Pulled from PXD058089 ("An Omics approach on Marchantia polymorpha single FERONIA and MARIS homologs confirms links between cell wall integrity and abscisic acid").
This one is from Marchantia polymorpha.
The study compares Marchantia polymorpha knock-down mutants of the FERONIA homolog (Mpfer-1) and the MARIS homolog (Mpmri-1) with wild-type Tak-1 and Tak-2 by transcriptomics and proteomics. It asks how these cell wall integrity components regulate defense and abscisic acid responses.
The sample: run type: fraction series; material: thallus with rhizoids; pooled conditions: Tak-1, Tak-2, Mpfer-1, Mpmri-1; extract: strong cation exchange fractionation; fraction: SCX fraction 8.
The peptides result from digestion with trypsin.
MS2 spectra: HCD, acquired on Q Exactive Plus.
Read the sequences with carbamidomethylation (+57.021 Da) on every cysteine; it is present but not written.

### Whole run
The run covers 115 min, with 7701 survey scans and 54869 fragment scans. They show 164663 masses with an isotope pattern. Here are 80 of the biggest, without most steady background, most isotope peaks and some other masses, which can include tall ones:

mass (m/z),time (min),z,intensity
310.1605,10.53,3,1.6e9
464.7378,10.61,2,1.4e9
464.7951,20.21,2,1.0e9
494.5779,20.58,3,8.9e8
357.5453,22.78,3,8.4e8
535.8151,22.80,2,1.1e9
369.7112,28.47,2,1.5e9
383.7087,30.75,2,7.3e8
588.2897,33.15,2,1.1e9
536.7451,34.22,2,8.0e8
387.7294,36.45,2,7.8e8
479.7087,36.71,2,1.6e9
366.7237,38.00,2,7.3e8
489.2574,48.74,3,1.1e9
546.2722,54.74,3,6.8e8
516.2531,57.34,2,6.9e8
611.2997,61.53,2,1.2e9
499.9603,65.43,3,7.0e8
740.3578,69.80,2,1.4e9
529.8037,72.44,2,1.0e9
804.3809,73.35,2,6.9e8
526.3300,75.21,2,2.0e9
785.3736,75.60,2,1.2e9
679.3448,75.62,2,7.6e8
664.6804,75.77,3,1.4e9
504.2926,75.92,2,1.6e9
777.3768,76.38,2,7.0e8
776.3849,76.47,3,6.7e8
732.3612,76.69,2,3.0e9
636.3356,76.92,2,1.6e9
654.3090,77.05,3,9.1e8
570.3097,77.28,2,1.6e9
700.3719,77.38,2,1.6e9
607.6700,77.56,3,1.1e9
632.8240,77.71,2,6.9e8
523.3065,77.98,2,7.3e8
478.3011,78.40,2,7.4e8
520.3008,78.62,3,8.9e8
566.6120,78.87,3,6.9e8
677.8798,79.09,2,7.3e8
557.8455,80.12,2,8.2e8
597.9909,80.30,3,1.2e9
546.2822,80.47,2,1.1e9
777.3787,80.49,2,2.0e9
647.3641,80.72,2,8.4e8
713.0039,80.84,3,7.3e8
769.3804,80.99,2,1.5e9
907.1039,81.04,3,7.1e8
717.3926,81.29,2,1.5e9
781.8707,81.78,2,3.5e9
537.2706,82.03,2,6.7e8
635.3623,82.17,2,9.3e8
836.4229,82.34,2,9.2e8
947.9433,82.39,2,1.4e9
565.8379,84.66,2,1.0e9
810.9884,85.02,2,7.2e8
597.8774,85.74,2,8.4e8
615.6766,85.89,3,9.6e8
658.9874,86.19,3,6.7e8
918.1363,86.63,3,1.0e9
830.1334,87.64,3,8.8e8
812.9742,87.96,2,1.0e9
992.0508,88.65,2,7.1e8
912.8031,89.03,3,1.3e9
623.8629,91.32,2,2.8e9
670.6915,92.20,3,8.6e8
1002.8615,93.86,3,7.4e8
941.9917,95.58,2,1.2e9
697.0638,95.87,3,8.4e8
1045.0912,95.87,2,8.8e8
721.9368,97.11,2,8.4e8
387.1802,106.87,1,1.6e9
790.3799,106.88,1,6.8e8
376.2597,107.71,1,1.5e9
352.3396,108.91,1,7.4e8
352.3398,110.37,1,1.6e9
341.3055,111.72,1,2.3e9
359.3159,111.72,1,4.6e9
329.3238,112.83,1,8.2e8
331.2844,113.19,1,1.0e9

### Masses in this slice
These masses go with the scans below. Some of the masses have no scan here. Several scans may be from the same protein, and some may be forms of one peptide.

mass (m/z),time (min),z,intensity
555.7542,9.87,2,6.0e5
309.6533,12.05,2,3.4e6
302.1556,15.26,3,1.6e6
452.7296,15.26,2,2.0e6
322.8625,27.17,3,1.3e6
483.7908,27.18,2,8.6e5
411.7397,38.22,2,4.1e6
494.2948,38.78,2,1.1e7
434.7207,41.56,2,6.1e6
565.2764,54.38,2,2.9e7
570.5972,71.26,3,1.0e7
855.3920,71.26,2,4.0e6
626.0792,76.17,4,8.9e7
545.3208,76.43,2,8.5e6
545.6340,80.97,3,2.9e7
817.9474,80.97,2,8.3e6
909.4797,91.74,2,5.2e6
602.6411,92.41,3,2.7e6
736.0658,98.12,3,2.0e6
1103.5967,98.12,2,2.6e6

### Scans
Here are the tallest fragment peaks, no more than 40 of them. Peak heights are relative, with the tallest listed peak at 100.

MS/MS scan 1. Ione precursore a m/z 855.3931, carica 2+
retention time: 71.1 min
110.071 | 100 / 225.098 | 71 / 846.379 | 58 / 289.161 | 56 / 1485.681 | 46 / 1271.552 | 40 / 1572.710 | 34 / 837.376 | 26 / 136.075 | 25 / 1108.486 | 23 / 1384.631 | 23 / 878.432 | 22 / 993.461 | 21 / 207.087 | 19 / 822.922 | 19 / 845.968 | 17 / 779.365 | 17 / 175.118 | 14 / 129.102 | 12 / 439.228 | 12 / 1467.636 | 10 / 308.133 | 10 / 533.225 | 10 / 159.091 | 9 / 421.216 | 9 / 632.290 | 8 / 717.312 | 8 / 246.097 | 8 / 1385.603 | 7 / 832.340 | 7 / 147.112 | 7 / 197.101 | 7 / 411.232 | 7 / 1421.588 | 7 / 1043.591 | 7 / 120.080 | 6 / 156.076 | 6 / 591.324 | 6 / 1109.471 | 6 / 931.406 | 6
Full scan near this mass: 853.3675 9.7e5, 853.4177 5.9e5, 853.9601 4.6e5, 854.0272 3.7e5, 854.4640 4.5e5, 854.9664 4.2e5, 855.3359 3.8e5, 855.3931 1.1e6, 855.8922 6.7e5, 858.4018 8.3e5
Proposed peptide: HSTLYDDVFVEDNR
Assignment confidence: almost certain, 99%
Source protein: glucan endo-1,3-beta-D-glucosidase (AXG93_4295s1550, A0A176WAW5)
Annotated peaks:
110.071 imm H
120.080 imm F
136.075 imm Y
175.118 y1
197.101 a2
207.087 b2-H2O
225.098 b2
289.161 y2
308.133 b3-H2O
411.232 a4
421.216 b4-H2O
439.228 b4
533.225 y4
632.290 y5
717.312 b6
779.365 y6
832.340 b7
846.379 precursor-H2O^2+
878.432 y7
931.406 b8
993.461 y8
1108.486 y9
1271.552 y10
1384.631 y11
1485.681 y12
1572.710 y13

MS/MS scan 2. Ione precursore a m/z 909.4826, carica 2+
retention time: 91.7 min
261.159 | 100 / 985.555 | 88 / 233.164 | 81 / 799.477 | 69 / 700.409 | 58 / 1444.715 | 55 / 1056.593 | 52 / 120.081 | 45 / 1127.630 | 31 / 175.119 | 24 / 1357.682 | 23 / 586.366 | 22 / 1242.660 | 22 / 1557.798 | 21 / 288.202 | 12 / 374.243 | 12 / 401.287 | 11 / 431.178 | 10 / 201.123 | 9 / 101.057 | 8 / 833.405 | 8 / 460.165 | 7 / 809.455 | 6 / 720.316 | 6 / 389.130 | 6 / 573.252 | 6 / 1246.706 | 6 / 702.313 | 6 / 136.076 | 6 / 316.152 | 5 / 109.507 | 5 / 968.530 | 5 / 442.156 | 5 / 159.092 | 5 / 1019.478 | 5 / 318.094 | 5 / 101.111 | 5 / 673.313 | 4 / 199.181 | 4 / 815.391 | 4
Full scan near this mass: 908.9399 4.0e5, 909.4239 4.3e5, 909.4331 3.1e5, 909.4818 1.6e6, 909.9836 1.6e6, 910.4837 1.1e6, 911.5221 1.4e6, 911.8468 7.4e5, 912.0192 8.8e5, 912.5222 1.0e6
Proposed peptide: FLLSDDAAWVNGQILR
Assignment confidence: almost certain, 99%
Source protein: Ketoreductase domain-containing protein (AXG93_4321s1010, A0A176VRR1)
Annotated peaks:
120.081 imm F
159.092 imm W
175.119 y1
201.123 internal-LS
233.164 a2
261.159 b2
288.202 y2
316.152 internal-LSD
318.094 internal-SDD
374.243 b3
389.130 internal-SDDA
401.287 y3
431.178 internal-LSDD
586.366 y5
673.313 b6-H2O
700.409 y6
799.477 y7
815.391 b8-H2O
833.405 b8
968.530 y8-NH3
985.555 y8
1019.478 b9
1056.593 y9
1127.630 y10
1242.660 y11
1357.682 y12
1444.715 y13
1557.798 y14

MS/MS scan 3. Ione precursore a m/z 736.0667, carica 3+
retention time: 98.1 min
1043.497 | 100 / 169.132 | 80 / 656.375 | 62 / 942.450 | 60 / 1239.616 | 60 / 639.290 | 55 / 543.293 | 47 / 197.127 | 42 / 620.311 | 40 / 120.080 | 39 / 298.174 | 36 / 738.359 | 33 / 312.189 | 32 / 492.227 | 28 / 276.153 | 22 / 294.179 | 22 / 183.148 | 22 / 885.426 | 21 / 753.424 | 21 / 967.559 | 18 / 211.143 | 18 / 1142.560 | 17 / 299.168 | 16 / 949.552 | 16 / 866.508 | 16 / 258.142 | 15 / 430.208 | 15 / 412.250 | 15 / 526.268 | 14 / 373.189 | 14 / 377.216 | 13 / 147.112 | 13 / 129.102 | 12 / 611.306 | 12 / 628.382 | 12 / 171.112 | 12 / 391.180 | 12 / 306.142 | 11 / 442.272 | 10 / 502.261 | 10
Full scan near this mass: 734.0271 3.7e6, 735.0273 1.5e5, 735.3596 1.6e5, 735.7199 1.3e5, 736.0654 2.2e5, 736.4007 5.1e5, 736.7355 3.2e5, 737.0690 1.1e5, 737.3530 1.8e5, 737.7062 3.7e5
Proposed peptide: LGIQMLPITPVTGFVFTDEK
Assignment confidence: almost certain, 99%
Source protein: glucan endo-1,3-beta-D-glucosidase (AXG93_4295s1550, A0A176WAW5)
Annotated peaks:
120.080 imm F
129.102 y1-H2O
147.112 y1
169.132 internal-PV-CO
171.112 b2
183.148 internal-LP-CO
197.127 internal-PV
211.143 internal-LP
258.142 y2-H2O
276.153 y2
294.179 internal-PIT-H2O
298.174 internal-TPV
299.168 internal-GIQ
306.142 internal-TGF
312.189 internal-PIT
373.189 internal-IQM
391.180 y3
412.250 b4
430.208 internal-GIQM
492.227 y4
502.261 internal-PVTGF
526.268 b5-NH3
543.293 b5
611.306 y11-H2O^2+
620.311 y11^2+
628.382 a6
639.290 y5
656.375 b6
738.359 y6
753.424 b7
866.508 b8
885.426 y7
942.450 y8
949.552 b9-H2O
967.559 b9
1043.497 y9
1142.560 y10
1239.616 y11

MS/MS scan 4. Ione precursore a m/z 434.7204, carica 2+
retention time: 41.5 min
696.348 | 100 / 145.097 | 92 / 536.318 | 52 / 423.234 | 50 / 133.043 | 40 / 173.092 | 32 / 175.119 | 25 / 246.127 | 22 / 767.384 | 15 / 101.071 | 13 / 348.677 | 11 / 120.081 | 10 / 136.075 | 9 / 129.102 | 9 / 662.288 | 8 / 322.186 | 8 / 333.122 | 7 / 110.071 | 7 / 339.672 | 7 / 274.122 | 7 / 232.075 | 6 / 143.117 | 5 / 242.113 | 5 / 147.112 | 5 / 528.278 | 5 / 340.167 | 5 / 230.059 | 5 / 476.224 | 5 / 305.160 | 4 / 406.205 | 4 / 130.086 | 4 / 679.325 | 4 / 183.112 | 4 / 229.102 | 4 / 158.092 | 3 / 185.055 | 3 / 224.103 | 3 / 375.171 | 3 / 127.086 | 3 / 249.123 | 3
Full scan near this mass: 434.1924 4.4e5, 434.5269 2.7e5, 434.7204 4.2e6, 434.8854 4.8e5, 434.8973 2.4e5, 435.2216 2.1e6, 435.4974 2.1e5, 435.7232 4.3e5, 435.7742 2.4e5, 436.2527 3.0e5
Proposed peptide: TACITFR
Assignment confidence: almost certain, 99%
Source protein: Histidine-containing phosphotransfer protein (AXG93_2752s2180, A0A176VV06)
Annotated peaks:
120.081 imm F
133.043 imm C(cam)
145.097 a2
158.092 y1-NH3
173.092 b2
175.119 y1
232.075 internal-AC
246.127 internal-CI-CO
249.123 internal-TF
274.122 internal-CI
305.160 y2-NH3
322.186 y2
333.122 b3
339.672 y5-H2O^2+
340.167 y5-NH3^2+
348.677 y5^2+
375.171 internal-CIT
406.205 y3-NH3
423.234 y3
536.318 y4
679.325 y5-NH3
696.348 y5
767.384 y6

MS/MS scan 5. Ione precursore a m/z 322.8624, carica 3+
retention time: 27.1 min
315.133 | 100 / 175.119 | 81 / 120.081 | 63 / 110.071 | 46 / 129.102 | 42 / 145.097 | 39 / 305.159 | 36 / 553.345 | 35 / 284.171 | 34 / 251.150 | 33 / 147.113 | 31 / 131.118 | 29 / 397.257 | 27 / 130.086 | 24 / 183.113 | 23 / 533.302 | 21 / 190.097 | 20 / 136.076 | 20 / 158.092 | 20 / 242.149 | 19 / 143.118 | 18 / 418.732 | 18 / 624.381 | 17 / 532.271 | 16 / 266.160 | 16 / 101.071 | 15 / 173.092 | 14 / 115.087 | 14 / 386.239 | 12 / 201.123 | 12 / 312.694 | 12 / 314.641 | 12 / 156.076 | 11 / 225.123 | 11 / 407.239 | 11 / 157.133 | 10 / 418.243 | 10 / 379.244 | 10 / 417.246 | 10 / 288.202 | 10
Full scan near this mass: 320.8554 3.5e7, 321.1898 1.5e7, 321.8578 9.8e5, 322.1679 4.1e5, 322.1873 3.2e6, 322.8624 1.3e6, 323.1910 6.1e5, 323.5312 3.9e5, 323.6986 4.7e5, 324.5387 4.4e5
Proposed peptide: LQTAGVLHK
Assignment confidence: almost certain, 99%
Source protein: peptidyl-tRNA hydrolase (AXG93_3017s1200, A0A176WGJ6)
Annotated peaks:
101.071 imm Q
110.071 imm H
129.102 y1-H2O
130.086 y1-NH3
147.113 y1
225.123 b2-NH3
242.149 b2
266.160 y2-H2O
284.171 y2
312.694 y6^2+
379.244 y3-H2O
397.257 y3
407.239 internal-GVLH
418.243 y8-H2O^2+
418.732 y8-NH3^2+
553.345 y5
624.381 y6

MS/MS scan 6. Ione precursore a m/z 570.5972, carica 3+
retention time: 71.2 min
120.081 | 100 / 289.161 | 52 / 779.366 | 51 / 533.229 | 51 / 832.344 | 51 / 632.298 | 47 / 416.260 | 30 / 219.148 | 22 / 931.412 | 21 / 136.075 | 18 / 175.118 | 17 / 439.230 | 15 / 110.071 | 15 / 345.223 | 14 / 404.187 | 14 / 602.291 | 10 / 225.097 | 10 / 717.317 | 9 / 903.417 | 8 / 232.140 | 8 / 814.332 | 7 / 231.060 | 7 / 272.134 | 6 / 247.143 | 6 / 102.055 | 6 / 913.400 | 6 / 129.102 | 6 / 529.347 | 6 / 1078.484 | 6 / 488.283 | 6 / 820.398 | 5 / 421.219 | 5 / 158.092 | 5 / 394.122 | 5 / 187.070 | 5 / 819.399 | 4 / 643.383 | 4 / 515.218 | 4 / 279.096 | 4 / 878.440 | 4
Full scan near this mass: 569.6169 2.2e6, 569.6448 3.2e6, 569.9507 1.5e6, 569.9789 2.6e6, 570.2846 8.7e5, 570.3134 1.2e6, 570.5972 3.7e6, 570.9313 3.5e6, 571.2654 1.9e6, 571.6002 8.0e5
Same neutral mass as scan 1, in a different charge state and at about the same time. Shared peaks include scan 1's b7, b8, y1, y2, y4, y5, y6 and y7.
Proposed peptide: HSTLYDDVFVEDNR
Assignment confidence: almost certain, 99%
Source protein: glucan endo-1,3-beta-D-glucosidase (AXG93_4295s1550, A0A176WAW5)
Annotated peaks:
102.055 imm E
110.071 imm H
120.081 imm F
136.075 imm Y
158.092 y1-NH3
175.118 y1
219.148 internal-VF-CO
225.097 b2
231.060 internal-DD
247.143 internal-VF
272.134 y2-NH3
279.096 internal-YD
289.161 y2
394.122 internal-YDD
404.187 y3
421.219 b4-H2O
439.230 b4
515.218 y4-H2O
533.229 y4
602.291 b5
632.298 y5
717.317 b6
779.366 y6
814.332 b7-H2O
832.344 b7
878.440 y7
903.417 a8
913.400 b8-H2O
931.412 b8
1078.484 b9

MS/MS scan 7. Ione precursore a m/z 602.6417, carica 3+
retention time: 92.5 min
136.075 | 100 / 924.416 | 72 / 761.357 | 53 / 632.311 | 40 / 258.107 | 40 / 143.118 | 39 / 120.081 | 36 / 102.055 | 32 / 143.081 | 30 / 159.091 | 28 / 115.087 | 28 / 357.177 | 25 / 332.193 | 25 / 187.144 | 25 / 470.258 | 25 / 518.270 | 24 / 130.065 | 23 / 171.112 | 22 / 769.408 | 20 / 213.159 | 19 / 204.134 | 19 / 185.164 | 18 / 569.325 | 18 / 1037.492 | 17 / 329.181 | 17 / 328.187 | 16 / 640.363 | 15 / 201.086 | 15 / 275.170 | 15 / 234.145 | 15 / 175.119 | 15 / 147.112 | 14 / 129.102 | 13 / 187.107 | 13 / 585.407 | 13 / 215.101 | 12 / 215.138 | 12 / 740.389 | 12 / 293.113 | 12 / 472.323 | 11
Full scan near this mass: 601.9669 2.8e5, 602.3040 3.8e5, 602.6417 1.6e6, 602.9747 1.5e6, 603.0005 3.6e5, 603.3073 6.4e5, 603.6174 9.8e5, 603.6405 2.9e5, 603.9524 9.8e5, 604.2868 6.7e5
Proposed peptide: AADVLVAEIYENWGAGK
Assignment confidence: almost certain, 99%
Source protein: Ketoreductase domain-containing protein (AXG93_4321s1010, A0A176VRR1)
Annotated peaks:
102.055 imm E
115.087 a2
129.102 y1-H2O
136.075 imm Y
143.081 b2
143.118 internal-VA-CO
147.112 y1
159.091 imm W
171.112 internal-VA
185.164 internal-VL-CO
187.107 y2-NH3
201.086 internal-AE
204.134 y2
213.159 internal-VL
215.101 internal-DV
258.107 b3
275.170 y3
293.113 internal-YE
328.187 internal-DVL
329.181 a4
332.193 y4
357.177 b4
470.258 b5
518.270 y5
569.325 b6
632.311 y6
640.363 b7
761.357 y7
769.408 b8
924.416 y8
1037.492 y9

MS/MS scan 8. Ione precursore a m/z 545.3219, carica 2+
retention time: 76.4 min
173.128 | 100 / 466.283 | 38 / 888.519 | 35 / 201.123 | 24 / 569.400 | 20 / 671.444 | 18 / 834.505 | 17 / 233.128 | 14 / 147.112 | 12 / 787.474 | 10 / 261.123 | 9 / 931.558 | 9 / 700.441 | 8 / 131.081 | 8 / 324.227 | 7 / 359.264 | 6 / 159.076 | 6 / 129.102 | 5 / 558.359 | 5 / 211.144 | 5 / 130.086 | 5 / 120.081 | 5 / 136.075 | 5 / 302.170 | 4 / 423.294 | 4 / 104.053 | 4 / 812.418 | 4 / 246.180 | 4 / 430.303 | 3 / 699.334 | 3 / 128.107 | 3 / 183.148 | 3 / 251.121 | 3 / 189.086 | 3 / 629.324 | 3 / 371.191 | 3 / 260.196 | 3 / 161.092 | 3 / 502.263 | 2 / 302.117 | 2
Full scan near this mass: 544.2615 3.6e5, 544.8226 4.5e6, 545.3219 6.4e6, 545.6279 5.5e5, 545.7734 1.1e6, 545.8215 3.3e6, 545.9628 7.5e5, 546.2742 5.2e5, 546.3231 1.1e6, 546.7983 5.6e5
Proposed peptide: ASPYLQGLLK
Assignment confidence: highly likely, 90%
Source protein: Uncharacterized protein (AXG93_2891s1440, A0A176WM54)
Annotated peaks:
129.102 y1-H2O
130.086 y1-NH3
131.081 a2
136.075 imm Y
147.112 y1
159.076 b2
260.196 y2
430.303 y4
466.283 y8^2+
502.263 internal-PYLQ
558.359 y5
671.444 y6
834.505 y7
931.558 y8

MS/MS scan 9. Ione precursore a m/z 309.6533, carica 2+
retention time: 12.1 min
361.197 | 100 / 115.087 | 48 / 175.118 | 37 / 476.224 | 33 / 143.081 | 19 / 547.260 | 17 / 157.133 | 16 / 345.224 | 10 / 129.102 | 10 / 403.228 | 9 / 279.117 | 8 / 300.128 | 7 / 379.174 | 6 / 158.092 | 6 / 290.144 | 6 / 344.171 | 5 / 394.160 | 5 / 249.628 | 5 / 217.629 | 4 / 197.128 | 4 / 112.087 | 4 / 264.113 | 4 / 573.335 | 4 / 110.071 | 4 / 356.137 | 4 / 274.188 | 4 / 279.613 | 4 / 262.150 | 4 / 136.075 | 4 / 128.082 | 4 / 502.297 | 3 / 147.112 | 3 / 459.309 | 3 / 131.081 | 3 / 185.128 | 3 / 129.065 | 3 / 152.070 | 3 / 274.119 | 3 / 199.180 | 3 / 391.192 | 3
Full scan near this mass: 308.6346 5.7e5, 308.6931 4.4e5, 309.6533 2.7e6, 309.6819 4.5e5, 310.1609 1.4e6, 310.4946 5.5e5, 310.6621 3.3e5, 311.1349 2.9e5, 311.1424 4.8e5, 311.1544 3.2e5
Proposed peptide: no reliable match

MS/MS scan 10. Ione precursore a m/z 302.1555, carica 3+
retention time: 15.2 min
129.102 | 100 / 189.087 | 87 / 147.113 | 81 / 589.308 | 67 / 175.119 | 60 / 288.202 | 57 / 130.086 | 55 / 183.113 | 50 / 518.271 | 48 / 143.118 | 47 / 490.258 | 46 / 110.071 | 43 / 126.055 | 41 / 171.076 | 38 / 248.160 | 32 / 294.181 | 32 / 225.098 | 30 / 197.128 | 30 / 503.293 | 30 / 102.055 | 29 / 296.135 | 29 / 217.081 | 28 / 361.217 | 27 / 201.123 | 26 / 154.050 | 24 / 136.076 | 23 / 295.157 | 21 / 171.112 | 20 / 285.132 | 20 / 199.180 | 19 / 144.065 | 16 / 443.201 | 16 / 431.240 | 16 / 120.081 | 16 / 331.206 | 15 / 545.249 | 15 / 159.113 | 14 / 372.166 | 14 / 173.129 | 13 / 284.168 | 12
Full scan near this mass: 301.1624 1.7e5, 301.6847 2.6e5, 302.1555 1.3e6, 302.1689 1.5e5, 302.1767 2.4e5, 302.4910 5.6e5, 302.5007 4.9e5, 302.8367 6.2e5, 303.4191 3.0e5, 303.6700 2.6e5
Proposed peptide: SEVASHFK
Assignment confidence: almost certain, 99%
Source protein: peptidyl-tRNA hydrolase (AXG93_3017s1200, A0A176WGJ6)
Annotated peaks:
102.055 imm E
110.071 imm H
120.081 imm F
129.102 y1-H2O
130.086 y1-NH3
147.113 y1
189.087 a2
217.081 b2
294.181 y2
295.157 y5^2+
296.135 internal-ASH
372.166 internal-SHF
431.240 y3
443.201 internal-ASHF
518.271 y4
589.308 y5

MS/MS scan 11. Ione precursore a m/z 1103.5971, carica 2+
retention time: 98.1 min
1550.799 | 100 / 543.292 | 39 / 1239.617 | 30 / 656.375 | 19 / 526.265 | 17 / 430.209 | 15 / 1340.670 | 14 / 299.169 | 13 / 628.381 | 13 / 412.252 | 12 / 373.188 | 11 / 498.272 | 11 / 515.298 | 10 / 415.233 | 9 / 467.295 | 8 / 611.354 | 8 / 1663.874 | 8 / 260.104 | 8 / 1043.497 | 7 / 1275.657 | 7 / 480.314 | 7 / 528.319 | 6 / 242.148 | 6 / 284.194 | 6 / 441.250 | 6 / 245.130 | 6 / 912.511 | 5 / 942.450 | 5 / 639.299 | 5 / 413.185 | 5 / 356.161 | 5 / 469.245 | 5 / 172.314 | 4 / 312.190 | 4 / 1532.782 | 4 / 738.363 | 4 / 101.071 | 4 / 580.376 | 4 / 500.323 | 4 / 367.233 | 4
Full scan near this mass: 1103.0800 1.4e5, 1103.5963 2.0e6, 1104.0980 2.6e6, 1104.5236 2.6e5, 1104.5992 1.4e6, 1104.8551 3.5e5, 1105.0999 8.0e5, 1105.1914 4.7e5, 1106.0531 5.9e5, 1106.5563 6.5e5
The same neutral mass as scan 3, in a different charge state and at about the same time. Shared peaks include scan 3's b4, b5, b6, y5, y6, y8, y9 and y11.
Proposed peptide: LGIQMLPITPVTGFVFTDEK
Assignment confidence: almost certain, 99%
Source protein: glucan endo-1,3-beta-D-glucosidase (AXG93_4295s1550, A0A176WAW5)
Annotated peaks:
101.071 imm Q
242.148 internal-IQ
245.130 internal-ML
260.104 internal-QM
284.194 b3
299.169 internal-GIQ
312.190 internal-PIT
373.188 internal-IQM
412.252 b4
430.209 internal-GIQM
515.298 a5
526.265 b5-NH3
543.292 b5
628.381 a6
639.299 y5
656.375 b6
738.363 y6
942.450 y8
1043.497 y9
1239.617 y11
1340.670 y12
1532.782 y14-H2O
1550.799 y14
1663.874 y15

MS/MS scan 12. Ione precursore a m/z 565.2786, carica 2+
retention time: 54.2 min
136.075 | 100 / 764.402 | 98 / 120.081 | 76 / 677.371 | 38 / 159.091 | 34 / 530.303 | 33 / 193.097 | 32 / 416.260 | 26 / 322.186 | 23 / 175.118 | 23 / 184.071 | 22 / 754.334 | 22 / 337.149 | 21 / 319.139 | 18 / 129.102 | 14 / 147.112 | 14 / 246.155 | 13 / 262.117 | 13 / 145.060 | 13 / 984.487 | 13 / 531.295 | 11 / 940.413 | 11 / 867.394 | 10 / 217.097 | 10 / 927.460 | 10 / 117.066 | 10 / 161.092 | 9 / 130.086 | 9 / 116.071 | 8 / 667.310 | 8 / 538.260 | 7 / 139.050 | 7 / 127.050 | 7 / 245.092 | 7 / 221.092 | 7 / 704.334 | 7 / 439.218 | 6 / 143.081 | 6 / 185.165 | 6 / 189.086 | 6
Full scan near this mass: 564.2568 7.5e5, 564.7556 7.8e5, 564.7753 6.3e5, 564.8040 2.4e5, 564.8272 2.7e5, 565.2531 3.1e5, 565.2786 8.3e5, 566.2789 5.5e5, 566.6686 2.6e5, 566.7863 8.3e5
Proposed peptide: unknown

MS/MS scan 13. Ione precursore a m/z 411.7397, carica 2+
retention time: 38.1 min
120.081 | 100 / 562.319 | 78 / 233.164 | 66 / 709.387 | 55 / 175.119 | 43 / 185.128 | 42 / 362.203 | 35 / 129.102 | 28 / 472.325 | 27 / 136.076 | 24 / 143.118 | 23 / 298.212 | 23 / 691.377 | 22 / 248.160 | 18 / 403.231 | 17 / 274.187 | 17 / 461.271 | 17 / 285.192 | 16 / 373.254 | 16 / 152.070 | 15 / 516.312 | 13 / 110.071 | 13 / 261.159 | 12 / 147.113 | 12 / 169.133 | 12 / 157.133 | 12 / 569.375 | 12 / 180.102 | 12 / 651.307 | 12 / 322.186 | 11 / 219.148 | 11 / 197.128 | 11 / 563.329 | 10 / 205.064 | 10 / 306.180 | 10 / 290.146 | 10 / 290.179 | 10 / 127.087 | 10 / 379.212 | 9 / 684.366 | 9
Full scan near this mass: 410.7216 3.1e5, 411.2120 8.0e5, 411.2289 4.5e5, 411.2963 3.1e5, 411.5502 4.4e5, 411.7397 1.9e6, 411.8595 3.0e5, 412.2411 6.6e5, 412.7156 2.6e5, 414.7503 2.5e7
Proposed peptide: IFTVNTK
Assignment confidence: highly likely, 90%
Source protein: Ketoreductase domain-containing protein (AXG93_4321s1010, A0A176VRR1)
Annotated peaks:
120.081 imm F
129.102 y1-H2O
147.113 y1
233.164 a2
248.160 y2
261.159 b2
362.203 b3
461.271 b4
562.319 y5
691.377 y6-H2O
709.387 y6

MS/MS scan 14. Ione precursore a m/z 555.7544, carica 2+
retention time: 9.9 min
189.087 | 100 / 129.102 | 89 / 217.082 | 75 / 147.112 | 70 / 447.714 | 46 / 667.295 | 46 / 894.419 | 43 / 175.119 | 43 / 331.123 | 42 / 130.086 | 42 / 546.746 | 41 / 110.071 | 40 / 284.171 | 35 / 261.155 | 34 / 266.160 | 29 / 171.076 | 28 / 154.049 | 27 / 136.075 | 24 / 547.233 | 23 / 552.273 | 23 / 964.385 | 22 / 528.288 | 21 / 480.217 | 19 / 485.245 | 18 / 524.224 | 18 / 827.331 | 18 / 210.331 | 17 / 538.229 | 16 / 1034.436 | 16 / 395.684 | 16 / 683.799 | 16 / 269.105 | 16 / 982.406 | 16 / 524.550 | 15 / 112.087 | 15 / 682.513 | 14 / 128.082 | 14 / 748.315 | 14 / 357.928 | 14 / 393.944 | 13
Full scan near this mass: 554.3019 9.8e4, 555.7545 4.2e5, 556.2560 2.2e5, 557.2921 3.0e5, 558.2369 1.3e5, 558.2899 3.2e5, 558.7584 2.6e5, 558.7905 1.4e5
Proposed peptide: SENLDHMHK
Assignment confidence: almost certain, 99%
Source protein: peptidyl-tRNA hydrolase (AXG93_3017s1200, A0A176WGJ6)
Annotated peaks:
110.071 imm H
129.102 y1-H2O
130.086 y1-NH3
147.112 y1
189.087 a2
217.082 b2
266.160 y2-H2O
269.105 internal-HM
284.171 y2
331.123 b3
447.714 y7^2+
480.217 internal-NLDH
546.746 precursor-H2O^2+
547.233 precursor-NH3^2+
552.273 y4
667.295 y5
827.331 b7
894.419 y7
964.385 b8

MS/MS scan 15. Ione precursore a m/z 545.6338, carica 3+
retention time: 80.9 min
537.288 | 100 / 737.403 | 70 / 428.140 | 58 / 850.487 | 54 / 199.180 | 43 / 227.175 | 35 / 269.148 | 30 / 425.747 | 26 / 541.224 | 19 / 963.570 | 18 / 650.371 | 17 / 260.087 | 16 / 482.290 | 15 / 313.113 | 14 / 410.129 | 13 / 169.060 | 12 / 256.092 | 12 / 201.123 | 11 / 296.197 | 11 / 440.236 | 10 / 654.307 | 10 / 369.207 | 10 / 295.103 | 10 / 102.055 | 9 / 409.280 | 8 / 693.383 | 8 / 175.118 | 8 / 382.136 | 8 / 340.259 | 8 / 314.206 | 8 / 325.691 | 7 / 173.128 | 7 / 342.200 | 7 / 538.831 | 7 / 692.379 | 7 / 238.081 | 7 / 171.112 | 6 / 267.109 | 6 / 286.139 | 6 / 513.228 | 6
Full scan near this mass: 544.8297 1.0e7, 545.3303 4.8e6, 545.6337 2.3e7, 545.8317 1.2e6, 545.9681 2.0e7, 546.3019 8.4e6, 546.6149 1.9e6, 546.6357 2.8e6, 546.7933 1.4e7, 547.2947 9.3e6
Proposed peptide: EGSGDLLILSLPHQR
Assignment confidence: almost certain, 99%
Source protein: glucan endo-1,3-beta-D-glucosidase (AXG93_4295s1550, A0A176WAW5)
Annotated peaks:
102.055 a1
169.060 b2-H2O
173.128 internal-LS-CO
175.118 y1
199.180 internal-LL-CO
201.123 internal-LS
227.175 internal-LL
256.092 b3-H2O
260.087 internal-SGD
269.148 y4^2+
286.139 internal-GDL
296.197 internal-ILS-H2O
313.113 b4-H2O
314.206 internal-ILS
325.691 y5^2+
340.259 internal-LLI
342.200 internal-DLL
369.207 y6^2+
425.747 y7^2+
428.140 b5-H2O
440.236 y3
482.290 y8^2+
537.288 y4
538.831 y9^2+
541.224 b6-H2O
650.371 y5
654.307 b7-H2O
737.403 y6
850.487 y7
963.570 y8

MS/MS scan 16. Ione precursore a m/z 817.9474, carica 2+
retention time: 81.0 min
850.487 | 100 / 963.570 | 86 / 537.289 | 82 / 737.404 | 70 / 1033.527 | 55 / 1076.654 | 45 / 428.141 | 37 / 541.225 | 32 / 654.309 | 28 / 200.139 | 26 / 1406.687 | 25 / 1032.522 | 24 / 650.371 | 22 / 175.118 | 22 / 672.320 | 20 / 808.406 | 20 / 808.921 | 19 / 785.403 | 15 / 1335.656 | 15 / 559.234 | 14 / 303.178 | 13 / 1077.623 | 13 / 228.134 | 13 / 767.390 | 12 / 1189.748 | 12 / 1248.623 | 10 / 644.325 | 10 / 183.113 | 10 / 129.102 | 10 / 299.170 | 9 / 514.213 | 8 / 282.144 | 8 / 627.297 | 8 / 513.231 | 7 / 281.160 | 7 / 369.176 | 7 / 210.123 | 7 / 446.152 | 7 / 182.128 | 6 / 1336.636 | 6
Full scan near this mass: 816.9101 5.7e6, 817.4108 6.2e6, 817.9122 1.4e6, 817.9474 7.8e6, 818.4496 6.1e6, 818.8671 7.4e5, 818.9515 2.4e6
The same neutral mass as scan 15, in a different charge state and at about the same time. Recurring here: that scan's y1, y4, y5, y6, y7 and y8.
Proposed peptide: EGSGDLLILSLPHQR
Assignment confidence: almost certain, 99%
Source protein: glucan endo-1,3-beta-D-glucosidase (AXG93_4295s1550, A0A176WAW5)
Annotated peaks:
175.118 y1
303.178 y2
428.141 b5-H2O
446.152 b5
537.289 y4
541.225 b6-H2O
559.234 b6
644.325 a7
650.371 y5
654.309 b7-H2O
672.320 b7
737.404 y6
767.390 b8-H2O
785.403 b8
850.487 y7
963.570 y8
1076.654 y9
1189.748 y10

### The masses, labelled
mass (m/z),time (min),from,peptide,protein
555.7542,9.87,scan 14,SENLDHMHK,peptidyl-tRNA hydrolase (A0A176WGJ6)
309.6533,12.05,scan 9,not assigned,-
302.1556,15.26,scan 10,SEVASHFK,peptidyl-tRNA hydrolase (A0A176WGJ6)
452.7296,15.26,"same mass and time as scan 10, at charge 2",SEVASHFK,peptidyl-tRNA hydrolase (A0A176WGJ6)
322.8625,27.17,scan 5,LQTAGVLHK,peptidyl-tRNA hydrolase (A0A176WGJ6)
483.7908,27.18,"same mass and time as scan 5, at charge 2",LQTAGVLHK,peptidyl-tRNA hydrolase (A0A176WGJ6)
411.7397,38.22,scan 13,IFTVNTK,Ketoreductase domain-containing protein (A0A176VRR1)
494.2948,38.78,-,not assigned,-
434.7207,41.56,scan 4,TACITFR,Histidine-containing phosphotransfer protein (A0A176VV06)
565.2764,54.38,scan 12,not assigned,-
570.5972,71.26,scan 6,HSTLYDDVFVEDNR,"glucan endo-1,3-beta-D-glucosidase (A0A176WAW5)"
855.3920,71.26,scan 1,HSTLYDDVFVEDNR,"glucan endo-1,3-beta-D-glucosidase (A0A176WAW5)"
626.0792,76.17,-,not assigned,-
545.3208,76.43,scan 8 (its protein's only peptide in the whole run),ASPYLQGLLK,Uncharacterized protein (A0A176WM54) (rests on one peptide)
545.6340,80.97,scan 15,EGSGDLLILSLPHQR,"glucan endo-1,3-beta-D-glucosidase (A0A176WAW5)"
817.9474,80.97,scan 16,EGSGDLLILSLPHQR,"glucan endo-1,3-beta-D-glucosidase (A0A176WAW5)"
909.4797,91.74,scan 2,FLLSDDAAWVNGQILR,Ketoreductase domain-containing protein (A0A176VRR1)
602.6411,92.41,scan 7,AADVLVAEIYENWGAGK,Ketoreductase domain-containing protein (A0A176VRR1)
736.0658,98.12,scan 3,LGIQMLPITPVTGFVFTDEK,"glucan endo-1,3-beta-D-glucosidase (A0A176WAW5)"
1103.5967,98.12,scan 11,LGIQMLPITPVTGFVFTDEK,"glucan endo-1,3-beta-D-glucosidase (A0A176WAW5)"

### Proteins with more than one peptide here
- Scans 1, 3, 6, 11, 15 and 16: 3 peptides of glucan endo-1,3-beta-D-glucosidase (AXG93_4295s1550, A0A176WAW5). These scans cover residues 372-386, 665-678 and 704-723 of its 788 residues.
- Scans 2, 7 and 13: 3 peptides of Ketoreductase domain-containing protein (AXG93_4321s1010, A0A176VRR1). These scans cover residues 48-64, 120-126 and 234-249 of its 264 residues.
- Scans 5, 10 and 14: 3 peptides of peptidyl-tRNA hydrolase (AXG93_3017s1200, A0A176WGJ6). These scans cover residues 155-163, 181-189 and 210-217 of its 223 residues.